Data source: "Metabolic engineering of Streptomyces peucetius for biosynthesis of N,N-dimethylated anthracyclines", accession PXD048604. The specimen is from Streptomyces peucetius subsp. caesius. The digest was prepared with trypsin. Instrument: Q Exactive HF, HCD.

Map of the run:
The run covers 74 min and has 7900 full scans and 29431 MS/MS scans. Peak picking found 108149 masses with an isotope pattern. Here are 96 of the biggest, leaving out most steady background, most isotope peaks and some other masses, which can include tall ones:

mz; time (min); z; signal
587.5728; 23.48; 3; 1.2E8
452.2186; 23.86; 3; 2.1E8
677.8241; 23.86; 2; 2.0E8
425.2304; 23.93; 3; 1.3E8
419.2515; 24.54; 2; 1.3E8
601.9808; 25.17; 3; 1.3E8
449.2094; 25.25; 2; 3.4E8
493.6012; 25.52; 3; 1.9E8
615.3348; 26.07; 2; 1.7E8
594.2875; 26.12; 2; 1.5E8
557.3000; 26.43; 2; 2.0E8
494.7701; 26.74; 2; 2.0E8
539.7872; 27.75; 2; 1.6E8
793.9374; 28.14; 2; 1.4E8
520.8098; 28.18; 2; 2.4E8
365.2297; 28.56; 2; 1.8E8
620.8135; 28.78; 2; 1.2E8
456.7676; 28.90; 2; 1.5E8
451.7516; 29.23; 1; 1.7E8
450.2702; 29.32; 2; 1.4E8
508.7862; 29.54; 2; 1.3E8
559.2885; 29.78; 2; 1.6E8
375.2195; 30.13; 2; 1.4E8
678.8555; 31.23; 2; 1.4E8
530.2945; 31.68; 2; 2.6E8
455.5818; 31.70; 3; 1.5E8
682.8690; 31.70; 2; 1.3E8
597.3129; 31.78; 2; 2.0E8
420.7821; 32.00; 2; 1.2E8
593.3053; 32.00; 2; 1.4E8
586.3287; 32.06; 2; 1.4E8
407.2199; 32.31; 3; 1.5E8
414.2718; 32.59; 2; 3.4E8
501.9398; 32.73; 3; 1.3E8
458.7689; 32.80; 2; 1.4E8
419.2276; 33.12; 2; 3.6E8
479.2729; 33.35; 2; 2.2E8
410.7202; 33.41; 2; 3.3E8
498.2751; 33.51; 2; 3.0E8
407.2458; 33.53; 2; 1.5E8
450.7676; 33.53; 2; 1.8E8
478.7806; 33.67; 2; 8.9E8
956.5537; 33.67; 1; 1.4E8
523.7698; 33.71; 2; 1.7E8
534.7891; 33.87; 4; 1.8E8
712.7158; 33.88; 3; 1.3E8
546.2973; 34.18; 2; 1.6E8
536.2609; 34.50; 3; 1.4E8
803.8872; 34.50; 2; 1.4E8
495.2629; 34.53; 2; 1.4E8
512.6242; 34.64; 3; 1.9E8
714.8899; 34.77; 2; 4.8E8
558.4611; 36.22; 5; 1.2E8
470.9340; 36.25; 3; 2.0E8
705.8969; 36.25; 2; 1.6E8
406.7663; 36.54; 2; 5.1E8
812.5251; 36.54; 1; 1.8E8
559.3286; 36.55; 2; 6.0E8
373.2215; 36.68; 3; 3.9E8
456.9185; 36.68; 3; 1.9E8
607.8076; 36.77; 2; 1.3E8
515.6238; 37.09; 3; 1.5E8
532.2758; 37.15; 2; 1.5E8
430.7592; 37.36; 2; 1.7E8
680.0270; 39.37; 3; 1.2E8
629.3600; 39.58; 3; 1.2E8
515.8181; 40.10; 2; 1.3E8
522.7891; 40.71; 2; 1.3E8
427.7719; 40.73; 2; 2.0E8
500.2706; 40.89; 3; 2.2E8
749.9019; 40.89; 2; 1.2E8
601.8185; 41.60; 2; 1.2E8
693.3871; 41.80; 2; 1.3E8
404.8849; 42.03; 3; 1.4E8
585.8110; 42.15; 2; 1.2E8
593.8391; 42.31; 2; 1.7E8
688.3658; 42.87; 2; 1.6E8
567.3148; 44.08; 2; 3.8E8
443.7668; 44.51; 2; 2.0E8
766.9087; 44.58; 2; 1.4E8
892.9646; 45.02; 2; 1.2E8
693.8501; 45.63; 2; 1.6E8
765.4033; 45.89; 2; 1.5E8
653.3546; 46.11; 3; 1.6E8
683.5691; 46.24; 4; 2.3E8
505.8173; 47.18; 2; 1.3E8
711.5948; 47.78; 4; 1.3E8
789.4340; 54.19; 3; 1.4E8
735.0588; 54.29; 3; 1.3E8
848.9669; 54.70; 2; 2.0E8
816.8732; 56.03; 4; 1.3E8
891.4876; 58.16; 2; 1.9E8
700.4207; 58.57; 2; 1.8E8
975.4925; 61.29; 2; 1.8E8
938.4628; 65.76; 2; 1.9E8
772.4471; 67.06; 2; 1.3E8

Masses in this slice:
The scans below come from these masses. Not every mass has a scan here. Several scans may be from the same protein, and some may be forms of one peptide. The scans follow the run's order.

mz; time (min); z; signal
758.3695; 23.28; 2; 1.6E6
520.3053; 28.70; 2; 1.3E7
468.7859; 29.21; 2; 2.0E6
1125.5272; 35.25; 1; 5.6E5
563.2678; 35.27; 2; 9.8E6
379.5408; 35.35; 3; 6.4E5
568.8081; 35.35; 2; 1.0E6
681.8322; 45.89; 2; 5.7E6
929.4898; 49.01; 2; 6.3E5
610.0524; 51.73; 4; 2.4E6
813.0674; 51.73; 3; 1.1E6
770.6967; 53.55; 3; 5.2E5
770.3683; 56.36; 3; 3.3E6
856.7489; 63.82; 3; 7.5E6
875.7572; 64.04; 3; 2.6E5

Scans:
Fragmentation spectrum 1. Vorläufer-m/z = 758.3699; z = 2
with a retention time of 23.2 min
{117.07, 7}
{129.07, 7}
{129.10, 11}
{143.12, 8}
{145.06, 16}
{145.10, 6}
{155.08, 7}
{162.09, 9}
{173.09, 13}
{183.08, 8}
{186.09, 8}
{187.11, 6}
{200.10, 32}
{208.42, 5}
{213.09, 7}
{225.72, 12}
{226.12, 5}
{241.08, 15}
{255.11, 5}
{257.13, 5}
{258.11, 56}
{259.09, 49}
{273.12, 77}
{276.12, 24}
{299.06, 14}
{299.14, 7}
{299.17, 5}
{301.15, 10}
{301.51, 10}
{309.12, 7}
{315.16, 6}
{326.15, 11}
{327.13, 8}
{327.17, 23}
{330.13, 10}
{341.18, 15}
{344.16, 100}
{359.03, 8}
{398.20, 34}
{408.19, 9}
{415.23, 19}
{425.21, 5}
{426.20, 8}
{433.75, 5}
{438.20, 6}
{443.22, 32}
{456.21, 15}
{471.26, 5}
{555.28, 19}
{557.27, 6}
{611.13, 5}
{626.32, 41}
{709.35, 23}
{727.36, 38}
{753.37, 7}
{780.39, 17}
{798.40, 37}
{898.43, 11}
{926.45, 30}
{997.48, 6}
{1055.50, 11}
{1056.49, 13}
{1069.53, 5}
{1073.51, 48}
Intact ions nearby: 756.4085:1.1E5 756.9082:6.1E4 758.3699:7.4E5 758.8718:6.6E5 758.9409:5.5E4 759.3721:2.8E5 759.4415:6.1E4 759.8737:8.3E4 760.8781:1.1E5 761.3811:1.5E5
Putative peptide: SGQAVPDKDVATAQE
How sure: almost certain, 99%
From: Mycothiol system anti-sigma-R factor (rsrA, A0ABY6IBC2)
Peak identities:
117.07 a2
145.06 b2
145.10 int(AT-CO)
155.08 int(AT-H2O)
173.09 int(AT)
186.09 int(GQ)
200.10 int(QA)
213.09 int(PD)
255.11 b3-H2O
257.13 int(GQA)
258.11 y2-H2O
259.09 y2-NH3
273.12 b3
276.12 y2
299.17 int(QAV)
301.15 int(TAQ)
326.15 b4-H2O
327.13 b4-NH3
330.13 y3-NH3
341.18 int(PDK)
344.16 b4
415.23 a5
425.21 b5-H2O
426.20 b5-NH3
443.22 b5
456.21 int(PDKD)
555.28 int(PDKDV)
626.32 int(PDKDVA)
898.43 b9
1055.50 y10-H2O
1056.49 y10-NH3
1073.51 y10

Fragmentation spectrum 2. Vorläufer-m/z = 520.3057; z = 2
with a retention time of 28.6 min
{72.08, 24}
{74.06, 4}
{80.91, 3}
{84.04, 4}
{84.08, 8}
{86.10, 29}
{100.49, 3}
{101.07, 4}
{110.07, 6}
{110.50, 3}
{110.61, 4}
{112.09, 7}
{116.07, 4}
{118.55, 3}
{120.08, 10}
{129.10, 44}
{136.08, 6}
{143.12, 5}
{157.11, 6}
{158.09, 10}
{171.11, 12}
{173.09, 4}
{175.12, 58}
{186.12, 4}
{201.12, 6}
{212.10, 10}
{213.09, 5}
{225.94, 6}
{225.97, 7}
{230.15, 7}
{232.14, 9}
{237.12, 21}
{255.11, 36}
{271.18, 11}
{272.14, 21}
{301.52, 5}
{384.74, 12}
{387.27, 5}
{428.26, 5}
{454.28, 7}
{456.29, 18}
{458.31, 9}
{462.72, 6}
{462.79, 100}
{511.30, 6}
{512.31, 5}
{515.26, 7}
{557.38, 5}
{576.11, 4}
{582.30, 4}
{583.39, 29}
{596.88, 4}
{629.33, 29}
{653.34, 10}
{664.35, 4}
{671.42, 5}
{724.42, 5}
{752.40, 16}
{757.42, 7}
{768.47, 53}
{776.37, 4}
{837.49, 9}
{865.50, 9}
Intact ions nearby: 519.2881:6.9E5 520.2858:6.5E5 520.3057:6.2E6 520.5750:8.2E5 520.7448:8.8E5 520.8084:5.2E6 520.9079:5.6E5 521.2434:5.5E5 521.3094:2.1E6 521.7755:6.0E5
Putative peptide: DRPNVAVLR
How sure: almost certain, 99%
From: Aromatic amino acid aminotransferase (hisC, A0ABY6I8B5)
Peak identities:
72.08 immonium V
86.10 immonium L/I
112.09 immonium R-NH3
143.12 int(VA-CO)
157.11 y1-H2O
158.09 y1-NH3
171.11 int(VA)
175.12 y1
212.10 int(PN)
255.11 b2-NH3
271.18 y2-NH3
272.14 b2
384.74 y7²⁺
387.27 y3
454.28 y8-NH3²⁺
458.31 y4
462.79 y8²⁺
511.30 precursor-H2O²⁺
557.38 y5
582.30 b5
653.34 b6
671.42 y6
724.42 a7
752.40 b7
768.47 y7
837.49 a8
865.50 b8

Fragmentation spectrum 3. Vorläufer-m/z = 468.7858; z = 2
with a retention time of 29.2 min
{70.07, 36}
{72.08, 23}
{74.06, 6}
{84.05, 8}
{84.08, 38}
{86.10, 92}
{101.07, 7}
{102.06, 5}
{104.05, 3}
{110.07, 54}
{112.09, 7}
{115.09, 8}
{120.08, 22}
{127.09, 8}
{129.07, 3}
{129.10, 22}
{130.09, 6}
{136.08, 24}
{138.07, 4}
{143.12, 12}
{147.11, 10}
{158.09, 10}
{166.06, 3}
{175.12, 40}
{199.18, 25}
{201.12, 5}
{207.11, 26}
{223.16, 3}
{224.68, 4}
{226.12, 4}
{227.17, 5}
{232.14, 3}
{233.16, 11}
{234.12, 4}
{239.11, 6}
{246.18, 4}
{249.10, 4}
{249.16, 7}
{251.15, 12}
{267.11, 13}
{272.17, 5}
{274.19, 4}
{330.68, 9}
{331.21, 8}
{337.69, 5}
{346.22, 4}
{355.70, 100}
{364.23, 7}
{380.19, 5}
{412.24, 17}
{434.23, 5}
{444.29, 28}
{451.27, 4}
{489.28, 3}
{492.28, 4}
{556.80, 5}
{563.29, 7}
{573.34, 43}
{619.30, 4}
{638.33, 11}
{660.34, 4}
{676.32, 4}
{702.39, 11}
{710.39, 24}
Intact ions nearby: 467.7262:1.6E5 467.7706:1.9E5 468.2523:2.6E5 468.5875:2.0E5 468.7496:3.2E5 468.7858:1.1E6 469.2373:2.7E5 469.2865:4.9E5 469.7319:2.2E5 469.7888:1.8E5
Putative peptide: ILHELGVR
How sure: almost certain, 99%
Peak identities:
72.08 immonium V
84.05 immonium E-H2O
86.10 immonium L/I
102.06 immonium E
110.07 immonium H
112.09 immonium R-NH3
158.09 y1-NH3
175.12 y1
199.18 a2
223.16 int(LH-CO)
227.17 b2
239.11 int(HE-CO)
249.10 int(HE-H2O)
251.15 int(LH)
267.11 int(HE)
274.19 y2
331.21 y3
346.22 b3-H2O
355.70 y6²⁺
364.23 b3
380.19 int(LHE)
412.24 y7²⁺
444.29 y4
573.34 y5
710.39 y6

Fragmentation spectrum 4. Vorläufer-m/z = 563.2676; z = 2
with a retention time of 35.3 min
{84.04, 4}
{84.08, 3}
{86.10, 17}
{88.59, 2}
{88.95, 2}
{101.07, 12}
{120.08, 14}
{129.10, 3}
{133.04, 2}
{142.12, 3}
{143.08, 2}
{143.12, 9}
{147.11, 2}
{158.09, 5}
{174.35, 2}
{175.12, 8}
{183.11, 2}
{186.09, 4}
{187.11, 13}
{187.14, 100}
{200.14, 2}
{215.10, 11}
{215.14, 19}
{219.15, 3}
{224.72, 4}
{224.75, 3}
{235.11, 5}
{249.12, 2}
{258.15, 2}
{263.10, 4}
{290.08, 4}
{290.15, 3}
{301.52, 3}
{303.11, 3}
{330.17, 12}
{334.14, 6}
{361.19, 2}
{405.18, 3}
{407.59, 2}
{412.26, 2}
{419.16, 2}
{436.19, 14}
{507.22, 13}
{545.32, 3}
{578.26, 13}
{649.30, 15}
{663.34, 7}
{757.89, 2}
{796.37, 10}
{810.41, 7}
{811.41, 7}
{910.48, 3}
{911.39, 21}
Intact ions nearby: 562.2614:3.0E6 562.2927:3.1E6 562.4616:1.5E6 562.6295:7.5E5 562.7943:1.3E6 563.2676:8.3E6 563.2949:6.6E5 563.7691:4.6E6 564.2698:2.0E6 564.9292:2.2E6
Putative peptide: TLDFAAAC[+57.0215]EK
How sure: almost certain, 99%
From: Aromatic amino acid aminotransferase (hisC, A0ABY6I8B5)
Peak identities:
84.04 immonium E-H2O
84.08 immonium K-NH3
86.10 immonium L/I
120.08 immonium F
129.10 y1-H2O
133.04 immonium C(cam)
143.08 int(AA)
147.11 y1
187.14 a2
215.14 b2
235.11 int(DF-CO)
258.15 y2-H2O
263.10 int(DF)
290.08 int(C[+57.0215]E)
290.15 int(FAA)
303.11 int(AAC[+57.0215])
330.17 b3
334.14 int(DFA)
361.19 int(FAAA)
405.18 int(DFAA)
419.16 y3-NH3
436.19 y3
507.22 y4
578.26 y5
649.30 y6
796.37 y7
911.39 y8

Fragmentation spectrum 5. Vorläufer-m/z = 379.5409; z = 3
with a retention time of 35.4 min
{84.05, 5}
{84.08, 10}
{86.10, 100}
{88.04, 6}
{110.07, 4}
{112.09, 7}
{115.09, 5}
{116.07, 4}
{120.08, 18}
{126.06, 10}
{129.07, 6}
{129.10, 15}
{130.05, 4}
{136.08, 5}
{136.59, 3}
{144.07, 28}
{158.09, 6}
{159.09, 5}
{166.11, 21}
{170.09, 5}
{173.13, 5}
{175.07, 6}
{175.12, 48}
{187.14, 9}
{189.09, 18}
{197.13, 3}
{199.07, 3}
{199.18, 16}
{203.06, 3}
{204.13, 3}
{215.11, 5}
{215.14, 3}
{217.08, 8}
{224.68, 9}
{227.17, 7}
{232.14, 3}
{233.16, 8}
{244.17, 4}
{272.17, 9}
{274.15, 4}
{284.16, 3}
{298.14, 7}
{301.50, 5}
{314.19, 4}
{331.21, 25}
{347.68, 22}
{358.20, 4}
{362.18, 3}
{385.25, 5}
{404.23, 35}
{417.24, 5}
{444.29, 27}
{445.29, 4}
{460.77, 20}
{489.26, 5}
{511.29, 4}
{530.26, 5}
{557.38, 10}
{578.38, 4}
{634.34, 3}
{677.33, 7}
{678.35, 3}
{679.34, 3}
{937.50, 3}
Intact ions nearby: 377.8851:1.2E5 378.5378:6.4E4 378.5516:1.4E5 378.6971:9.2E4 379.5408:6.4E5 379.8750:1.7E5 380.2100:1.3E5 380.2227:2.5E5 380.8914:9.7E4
Putative peptide: DTILFTDRR
How sure: almost certain, 99%
From: PH domain-containing protein (OGH68_10465, A0ABY6I4H1)
Peak identities:
86.10 immonium L/I
88.04 a1
112.09 immonium R-NH3
120.08 immonium F
158.09 y1-NH3
166.11 y2²⁺
175.12 y1
187.14 int(TI-CO)
189.09 a2
197.13 int(TI-H2O)
199.07 b2-H2O
199.18 int(IL-CO)
215.11 y3-NH3²⁺
215.14 int(TI)
217.08 b2
227.17 int(IL)
274.15 y4²⁺
314.19 y2-NH3
347.68 y5²⁺
404.23 y6²⁺
460.77 y7²⁺
511.29 y8²⁺
530.26 y4-NH3
677.33 y5-NH3

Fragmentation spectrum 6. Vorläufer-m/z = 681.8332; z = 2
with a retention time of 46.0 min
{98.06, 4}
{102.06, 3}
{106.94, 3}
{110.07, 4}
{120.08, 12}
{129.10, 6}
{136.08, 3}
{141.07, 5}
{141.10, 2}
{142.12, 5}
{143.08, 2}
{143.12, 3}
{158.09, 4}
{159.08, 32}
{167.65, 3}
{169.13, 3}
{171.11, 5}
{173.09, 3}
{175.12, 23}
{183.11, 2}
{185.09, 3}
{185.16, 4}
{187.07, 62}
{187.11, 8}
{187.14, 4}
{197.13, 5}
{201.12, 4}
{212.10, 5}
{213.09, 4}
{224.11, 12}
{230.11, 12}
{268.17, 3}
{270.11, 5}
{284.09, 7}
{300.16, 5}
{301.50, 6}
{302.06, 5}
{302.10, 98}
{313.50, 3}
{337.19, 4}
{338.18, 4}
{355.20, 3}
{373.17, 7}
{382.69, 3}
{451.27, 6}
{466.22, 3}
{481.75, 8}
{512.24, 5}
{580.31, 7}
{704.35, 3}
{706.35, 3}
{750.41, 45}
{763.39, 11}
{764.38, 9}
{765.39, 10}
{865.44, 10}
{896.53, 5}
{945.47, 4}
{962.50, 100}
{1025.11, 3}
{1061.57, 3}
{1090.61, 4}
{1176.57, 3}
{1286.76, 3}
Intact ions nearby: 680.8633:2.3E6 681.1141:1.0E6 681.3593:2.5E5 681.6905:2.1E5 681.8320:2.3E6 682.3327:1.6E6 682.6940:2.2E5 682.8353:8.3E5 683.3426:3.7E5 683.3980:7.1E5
Putative peptide: DADVPDGLEIYR
How sure: almost certain, 99%
From: Aromatic amino acid aminotransferase (hisC, A0ABY6I8B5)
Peak identities:
102.06 immonium E
136.08 immonium Y
143.12 int(GL-CO)
158.09 y1-NH3
159.08 a2
169.13 int(VP-CO)
171.11 int(GL)
175.12 y1
185.09 int(PD-CO)
187.07 b2
197.13 int(VP)
213.09 int(PD)
270.11 int(PDG)
284.09 b3-H2O
300.16 int(GLE)
302.10 b3
338.18 y2
451.27 y3
481.75 y8²⁺
512.24 int(PDGLE)
580.31 y4
750.41 y6
865.44 y7
945.47 y8-NH3
962.50 y8
1061.57 y9

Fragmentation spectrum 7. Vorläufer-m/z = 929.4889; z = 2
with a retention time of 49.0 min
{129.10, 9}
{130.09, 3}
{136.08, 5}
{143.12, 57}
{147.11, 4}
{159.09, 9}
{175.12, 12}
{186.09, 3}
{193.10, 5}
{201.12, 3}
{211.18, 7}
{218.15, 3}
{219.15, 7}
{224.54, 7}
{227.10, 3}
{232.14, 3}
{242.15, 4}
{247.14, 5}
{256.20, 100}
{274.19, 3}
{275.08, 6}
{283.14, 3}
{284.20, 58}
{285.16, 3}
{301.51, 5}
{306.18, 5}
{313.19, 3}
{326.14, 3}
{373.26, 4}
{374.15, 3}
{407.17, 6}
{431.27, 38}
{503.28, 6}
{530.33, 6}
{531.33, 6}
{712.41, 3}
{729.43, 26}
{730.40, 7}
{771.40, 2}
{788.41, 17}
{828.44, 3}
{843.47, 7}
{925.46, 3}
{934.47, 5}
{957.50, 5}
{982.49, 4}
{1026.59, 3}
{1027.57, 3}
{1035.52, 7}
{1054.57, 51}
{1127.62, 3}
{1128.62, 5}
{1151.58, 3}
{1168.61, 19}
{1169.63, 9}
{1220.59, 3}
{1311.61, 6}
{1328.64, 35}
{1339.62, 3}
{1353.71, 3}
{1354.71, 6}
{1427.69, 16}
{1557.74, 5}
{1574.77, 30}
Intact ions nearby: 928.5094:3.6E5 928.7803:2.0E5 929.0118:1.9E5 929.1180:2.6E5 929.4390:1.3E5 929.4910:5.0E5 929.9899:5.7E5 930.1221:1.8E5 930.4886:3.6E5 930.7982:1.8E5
Putative peptide: [+57.0215]-LIFVC[+57.0215]NPNNPTGTVVR
How sure: more likely than not, 70%
From: Aromatic amino acid aminotransferase (hisC, A0ABY6I8B5), if the peptide is right
Peak identities:
143.12 a1
175.12 y1
201.12 int(TV)
219.15 int(FV-CO)
247.14 int(FV)
256.20 a2
274.19 y2
275.08 int(C[+57.0215]N)
284.20 b2
326.14 int(NPN)
373.26 y3
407.17 int(FVC[+57.0215])
431.27 b3
530.33 b4
531.33 y5
712.41 y7-NH3
729.43 y7
843.47 y8
957.50 y9
1054.57 y10
1151.58 y11-NH3
1168.61 y11
1311.61 y12-NH3
1328.64 y12
1427.69 y13
1557.74 y14-NH3
1574.77 y14

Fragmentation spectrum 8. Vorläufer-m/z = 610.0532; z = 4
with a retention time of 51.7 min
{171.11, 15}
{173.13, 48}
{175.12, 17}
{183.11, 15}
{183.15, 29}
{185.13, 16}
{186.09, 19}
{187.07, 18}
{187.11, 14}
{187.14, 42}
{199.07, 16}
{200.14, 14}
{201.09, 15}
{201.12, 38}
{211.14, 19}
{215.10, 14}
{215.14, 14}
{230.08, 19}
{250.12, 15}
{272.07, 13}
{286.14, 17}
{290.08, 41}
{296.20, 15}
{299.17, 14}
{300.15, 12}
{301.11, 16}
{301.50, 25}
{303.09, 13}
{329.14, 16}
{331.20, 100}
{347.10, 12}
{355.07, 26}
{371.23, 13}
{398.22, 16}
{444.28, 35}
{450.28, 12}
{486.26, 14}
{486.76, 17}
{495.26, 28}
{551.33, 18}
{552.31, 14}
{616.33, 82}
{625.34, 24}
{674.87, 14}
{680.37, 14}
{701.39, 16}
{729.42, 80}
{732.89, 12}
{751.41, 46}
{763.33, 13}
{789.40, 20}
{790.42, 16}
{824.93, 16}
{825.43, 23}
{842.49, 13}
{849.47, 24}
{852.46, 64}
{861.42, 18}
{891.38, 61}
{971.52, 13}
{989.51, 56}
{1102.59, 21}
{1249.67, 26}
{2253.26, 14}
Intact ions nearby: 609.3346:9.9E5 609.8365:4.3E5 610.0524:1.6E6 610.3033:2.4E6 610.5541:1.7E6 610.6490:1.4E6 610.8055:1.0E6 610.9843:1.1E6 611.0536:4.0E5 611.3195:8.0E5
Putative peptide: VTIGEC[+57.0215]EANDVFLHTAETFRK
How sure: almost certain, 99%
From: Aromatic amino acid aminotransferase (hisC, A0ABY6I8B5)
Peak identities:
173.13 a2
183.11 b2-H2O
201.12 b2
296.20 b3-H2O
300.15 int(IGE)
301.11 int(AND)
329.14 int(NDV)
347.10 int(GEC[+57.0215])
371.23 b4
398.22 int(FLH)
450.28 y3
486.26 y8-H2O²⁺
486.76 y8-NH3²⁺
495.26 y8²⁺
551.33 y4
616.33 y10-H2O²⁺
625.34 y10²⁺
674.87 y11²⁺
680.37 y5
751.41 y6
789.40 y13²⁺
824.93 y14²⁺
825.43 y14²⁺ 13C
852.46 y7
971.52 y8-H2O
989.51 y8
1102.59 y9
1249.67 y10
Further peaks fit a co-eluting peptide: GAGEGKEDFPILGDLPSK, 3+, precursor 610.65. Ions: b3 186.09, y3 331.20, y4 444.28, y7 729.42, b9 891.38

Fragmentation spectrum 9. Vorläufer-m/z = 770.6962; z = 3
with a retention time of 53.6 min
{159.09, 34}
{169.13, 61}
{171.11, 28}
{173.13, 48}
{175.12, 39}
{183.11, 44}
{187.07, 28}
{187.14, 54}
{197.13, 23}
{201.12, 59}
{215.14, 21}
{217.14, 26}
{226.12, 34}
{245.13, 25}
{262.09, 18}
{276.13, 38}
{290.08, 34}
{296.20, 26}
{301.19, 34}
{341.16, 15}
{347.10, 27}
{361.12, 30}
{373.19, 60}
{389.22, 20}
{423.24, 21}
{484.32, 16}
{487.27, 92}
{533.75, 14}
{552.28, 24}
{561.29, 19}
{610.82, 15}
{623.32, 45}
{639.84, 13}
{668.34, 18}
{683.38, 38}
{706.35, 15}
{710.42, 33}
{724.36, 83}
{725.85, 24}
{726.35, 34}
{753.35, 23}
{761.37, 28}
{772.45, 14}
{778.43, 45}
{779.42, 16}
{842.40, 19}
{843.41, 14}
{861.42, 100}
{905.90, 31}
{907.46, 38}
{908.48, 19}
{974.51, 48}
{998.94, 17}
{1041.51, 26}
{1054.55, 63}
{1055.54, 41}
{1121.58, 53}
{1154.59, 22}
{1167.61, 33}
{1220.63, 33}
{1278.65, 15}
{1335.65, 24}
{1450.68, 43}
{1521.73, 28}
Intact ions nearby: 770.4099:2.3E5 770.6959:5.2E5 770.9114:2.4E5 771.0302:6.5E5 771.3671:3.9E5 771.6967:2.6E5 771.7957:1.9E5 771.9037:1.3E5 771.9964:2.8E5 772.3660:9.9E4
Compared with scan 8, the neutral mass is about 127.12 Da lighter. Recurring here: that scan's b2. Shifted by that mass, divided by the ion's charge: scan 8's y13²⁺ to 725.85 (y12²⁺ here), y14²⁺ to 761.37 (y13²⁺ here).
Putative peptide: VTIGEC[+57.0215]EAN[+0.9840]DVFLHTAETFR
How sure: almost certain, 99%
From: Aromatic amino acid aminotransferase (hisC, A0ABY6I8B5)
Peak identities:
171.11 int(IG)
173.13 a2
175.12 y1
183.11 b2-H2O
187.07 int(GE)
187.14 int(TI-CO)
197.13 int(TI-H2O)
201.12 b2
215.14 int(TI)
262.09 int(EC[+57.0215]-CO)
290.08 int(EC[+57.0215])
296.20 b3-H2O
347.10 int(GEC[+57.0215])
361.12 int(C[+57.0215]EA)
423.24 y3
552.28 y4
561.29 y9²⁺
610.82 y10²⁺
623.32 y5
668.34 y11²⁺
706.35 y6-H2O
724.36 y6
725.85 y12²⁺
726.35 y12²⁺ 13C
761.37 y13²⁺
843.41 y7-H2O
861.42 y7
905.90 y15²⁺
974.51 y8
998.94 y17²⁺
1121.58 y9
1220.63 y10
1335.65 y11
1450.68 y12
1521.73 y13

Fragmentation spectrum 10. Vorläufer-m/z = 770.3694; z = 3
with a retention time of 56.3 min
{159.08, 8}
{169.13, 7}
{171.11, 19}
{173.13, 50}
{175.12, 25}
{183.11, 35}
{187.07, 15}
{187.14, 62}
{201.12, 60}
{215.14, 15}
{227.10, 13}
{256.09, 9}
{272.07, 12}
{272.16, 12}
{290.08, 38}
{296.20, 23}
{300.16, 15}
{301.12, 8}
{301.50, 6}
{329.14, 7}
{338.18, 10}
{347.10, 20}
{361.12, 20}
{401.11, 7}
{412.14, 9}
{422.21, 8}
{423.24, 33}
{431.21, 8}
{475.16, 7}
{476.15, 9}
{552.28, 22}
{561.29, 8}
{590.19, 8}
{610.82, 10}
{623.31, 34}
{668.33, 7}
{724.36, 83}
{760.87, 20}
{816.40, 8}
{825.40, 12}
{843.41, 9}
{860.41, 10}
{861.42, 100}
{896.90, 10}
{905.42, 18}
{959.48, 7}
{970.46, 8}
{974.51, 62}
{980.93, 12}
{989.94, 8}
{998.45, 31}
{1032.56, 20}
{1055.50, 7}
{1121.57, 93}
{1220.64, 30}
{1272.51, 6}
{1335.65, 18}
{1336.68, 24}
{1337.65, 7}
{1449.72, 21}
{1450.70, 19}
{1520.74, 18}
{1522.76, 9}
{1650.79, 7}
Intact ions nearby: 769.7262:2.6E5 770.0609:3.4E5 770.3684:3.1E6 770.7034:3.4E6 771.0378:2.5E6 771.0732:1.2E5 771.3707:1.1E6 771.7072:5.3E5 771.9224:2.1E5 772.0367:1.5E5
Against scan 9, this peptide measures about 0.98 Da lighter. Recurring here: scan 9's y7, y8, y9, y9²⁺, y10, y10²⁺, y11 and y11²⁺. Moved by the same mass, divided by the ion's charge: scan 9's y12 to 1449.72, y13 to 1520.74, y13²⁺ to 760.87, y15²⁺ to 905.42, y17²⁺ to 998.45.
Putative peptide: VTIGEC[+57.0215]EANDVFLHTAETFR
How sure: almost certain, 99%
From: Aromatic amino acid aminotransferase (hisC, A0ABY6I8B5)
Peak identities:
159.08 int(GE-CO)
171.11 int(IG)
173.13 a2
175.12 y1
183.11 b2-H2O
187.07 int(GE)
187.14 int(TI-CO)
201.12 b2
215.14 int(TI)
272.07 int(EC[+57.0215]-H2O)
272.16 int(TIG)
290.08 int(EC[+57.0215])
296.20 b3-H2O
300.16 int(IGE)
301.12 int(AND)
329.14 int(NDV)
347.10 int(GEC[+57.0215])
361.12 int(C[+57.0215]EA)
422.21 y7-H2O²⁺
423.24 y3
431.21 y7²⁺
475.16 int(C[+57.0215]EAN)
476.15 int(GEC[+57.0215]E)
552.28 y4
561.29 y9²⁺
610.82 y10²⁺
623.31 y5
668.33 y11²⁺
724.36 y6
760.87 y13²⁺
816.40 y14-H2O²⁺
825.40 y14²⁺
843.41 y7-H2O
861.42 y7
896.90 y15-NH3²⁺
905.42 y15²⁺
974.51 y8
989.94 y17-NH3²⁺
998.45 y17²⁺
1121.57 y9
1220.64 y10
1335.65 y11
1449.72 y12
1520.74 y13

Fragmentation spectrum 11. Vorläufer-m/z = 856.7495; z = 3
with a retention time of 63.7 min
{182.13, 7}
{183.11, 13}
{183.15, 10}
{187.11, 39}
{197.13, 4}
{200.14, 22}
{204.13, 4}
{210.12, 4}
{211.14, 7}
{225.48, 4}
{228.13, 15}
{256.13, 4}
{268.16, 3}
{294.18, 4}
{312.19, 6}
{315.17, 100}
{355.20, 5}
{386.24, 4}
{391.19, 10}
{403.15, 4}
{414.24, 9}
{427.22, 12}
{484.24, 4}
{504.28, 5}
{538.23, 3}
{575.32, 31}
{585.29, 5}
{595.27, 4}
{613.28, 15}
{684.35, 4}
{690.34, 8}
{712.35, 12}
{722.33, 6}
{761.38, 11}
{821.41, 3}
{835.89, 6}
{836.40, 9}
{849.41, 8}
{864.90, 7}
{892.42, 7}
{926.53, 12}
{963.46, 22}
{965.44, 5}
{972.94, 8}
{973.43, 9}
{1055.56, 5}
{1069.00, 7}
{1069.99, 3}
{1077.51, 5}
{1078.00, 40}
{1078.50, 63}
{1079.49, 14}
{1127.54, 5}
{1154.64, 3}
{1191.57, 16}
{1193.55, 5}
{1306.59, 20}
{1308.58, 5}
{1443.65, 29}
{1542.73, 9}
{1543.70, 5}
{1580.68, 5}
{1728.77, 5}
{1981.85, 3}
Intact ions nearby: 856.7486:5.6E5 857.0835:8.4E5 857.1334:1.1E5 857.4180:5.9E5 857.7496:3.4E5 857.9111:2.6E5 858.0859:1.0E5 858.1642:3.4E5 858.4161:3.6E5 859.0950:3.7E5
Putative peptide: SVQVPLTDGEVHDLDAMADAITDR
How sure: almost certain, 99%
From: Aromatic amino acid aminotransferase (hisC, A0ABY6I8B5)
Peak identities:
183.15 int(PL-CO)
187.11 b2
197.13 int(VP)
200.14 int(VQ-CO)
211.14 int(PL)
228.13 int(VQ)
294.18 int(PLT-H2O)
312.19 int(PLT)
315.17 b3
386.24 a4
391.19 y3
403.15 int(TDGE)
414.24 b4
427.22 int(PLTD)
484.24 int(PLTDG)
504.28 y4
575.32 y5
613.28 int(PLTDGE)
690.34 y6
722.33 y13²⁺
761.38 y7
864.90 y16²⁺
892.42 y8
963.46 y9
972.94 y18²⁺
1069.00 y20-H2O²⁺
1078.00 y20²⁺
1078.50 y20²⁺ 13C
1127.54 y21²⁺
1191.57 y11
1306.59 y12
1443.65 y13
1542.73 y14

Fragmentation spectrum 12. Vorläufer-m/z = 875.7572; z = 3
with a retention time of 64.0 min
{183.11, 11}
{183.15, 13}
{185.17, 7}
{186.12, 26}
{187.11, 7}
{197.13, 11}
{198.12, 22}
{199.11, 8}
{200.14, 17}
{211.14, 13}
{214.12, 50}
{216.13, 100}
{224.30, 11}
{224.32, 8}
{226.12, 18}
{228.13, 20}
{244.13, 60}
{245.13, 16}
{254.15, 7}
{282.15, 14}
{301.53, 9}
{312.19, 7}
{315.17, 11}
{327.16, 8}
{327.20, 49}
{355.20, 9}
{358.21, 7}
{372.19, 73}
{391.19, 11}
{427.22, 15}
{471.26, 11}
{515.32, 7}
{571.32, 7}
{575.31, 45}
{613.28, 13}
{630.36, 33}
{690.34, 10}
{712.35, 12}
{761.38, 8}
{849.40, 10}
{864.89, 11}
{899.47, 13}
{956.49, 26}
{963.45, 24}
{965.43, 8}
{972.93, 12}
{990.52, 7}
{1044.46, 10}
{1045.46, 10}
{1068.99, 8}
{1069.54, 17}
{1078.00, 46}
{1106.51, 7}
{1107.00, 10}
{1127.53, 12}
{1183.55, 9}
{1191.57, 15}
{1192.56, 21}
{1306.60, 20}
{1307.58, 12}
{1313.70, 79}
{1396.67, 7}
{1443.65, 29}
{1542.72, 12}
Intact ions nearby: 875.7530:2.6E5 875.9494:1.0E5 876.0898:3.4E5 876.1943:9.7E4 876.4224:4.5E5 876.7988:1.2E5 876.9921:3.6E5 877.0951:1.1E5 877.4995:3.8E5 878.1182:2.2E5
Relative to scan 11, the neutral mass is about 57.02 Da heavier. Shared peaks include scan 11's y11, y12, y13, y14, y16²⁺, y18²⁺, y20²⁺ and y21²⁺. Moved by the same mass: scan 11's b2 to 244.13, b3 to 372.19, b4 to 471.26.
Putative peptide: [+57.0215]-SVQVPLTDGEVHDLDAMADAITDR
How sure: more likely than not, 75%
From: Aromatic amino acid aminotransferase (hisC, A0ABY6I8B5), if the peptide is right
Peak identities:
183.15 int(PL-CO)
197.13 int(VP)
200.14 int(VQ-CO)
211.14 int(PL)
216.13 a2
226.12 b2-H2O
228.13 int(VQ)
244.13 b2
312.19 int(PLT)
327.20 int(VQV)
372.19 b3
391.19 y3
427.22 int(PLTD)
471.26 b4
575.31 y5
690.34 y6
761.38 y7
864.89 y16²⁺
963.45 y9
972.93 y18²⁺
1068.99 y20-H2O²⁺
1078.00 y20²⁺
1127.53 y21²⁺
1191.57 y11
1192.56 y11 13C
1306.60 y12
1443.65 y13
1542.72 y14

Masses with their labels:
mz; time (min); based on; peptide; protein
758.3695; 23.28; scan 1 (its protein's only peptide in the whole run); SGQAVPDKDVATAQE; rsrA (rests on one peptide)
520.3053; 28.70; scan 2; DRPNVAVLR; hisC
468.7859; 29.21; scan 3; ILHELGVR; -
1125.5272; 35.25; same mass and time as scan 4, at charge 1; TLDFAAAC[+57.0215]EK; hisC
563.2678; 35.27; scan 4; TLDFAAAC[+57.0215]EK; hisC
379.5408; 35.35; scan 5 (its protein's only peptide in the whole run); DTILFTDRR; PH domain-containing protein (A0ABY6I4H1) (rests on one peptide)
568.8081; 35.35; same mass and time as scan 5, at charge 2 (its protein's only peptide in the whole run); DTILFTDRR; PH domain-containing protein (A0ABY6I4H1) (rests on one peptide)
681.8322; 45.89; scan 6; DADVPDGLEIYR; hisC
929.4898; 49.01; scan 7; [+57.0215]-LIFVC[+57.0215]NPNNPTGTVVR (uncertain); hisC, if the peptide is right
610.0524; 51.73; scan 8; VTIGEC[+57.0215]EANDVFLHTAETFRK; hisC
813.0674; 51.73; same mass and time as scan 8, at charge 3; VTIGEC[+57.0215]EANDVFLHTAETFRK; hisC
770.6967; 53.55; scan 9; VTIGEC[+57.0215]EAN[+0.9840]DVFLHTAETFR; hisC
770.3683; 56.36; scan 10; VTIGEC[+57.0215]EANDVFLHTAETFR; hisC
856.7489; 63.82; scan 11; SVQVPLTDGEVHDLDAMADAITDR; hisC
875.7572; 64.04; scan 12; [+57.0215]-SVQVPLTDGEVHDLDAMADAITDR (uncertain); hisC, if the peptide is right

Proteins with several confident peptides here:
- Scans 2, 4, 6, 8, 9, 10 and 11: 6 peptides of Aromatic amino acid aminotransferase (hisC, A0ABY6I8B5). These scans cover residues 129-152, 199-219, 313-322 and 337-357 of its 359 residues. Scans 7 and 12 may belong here too.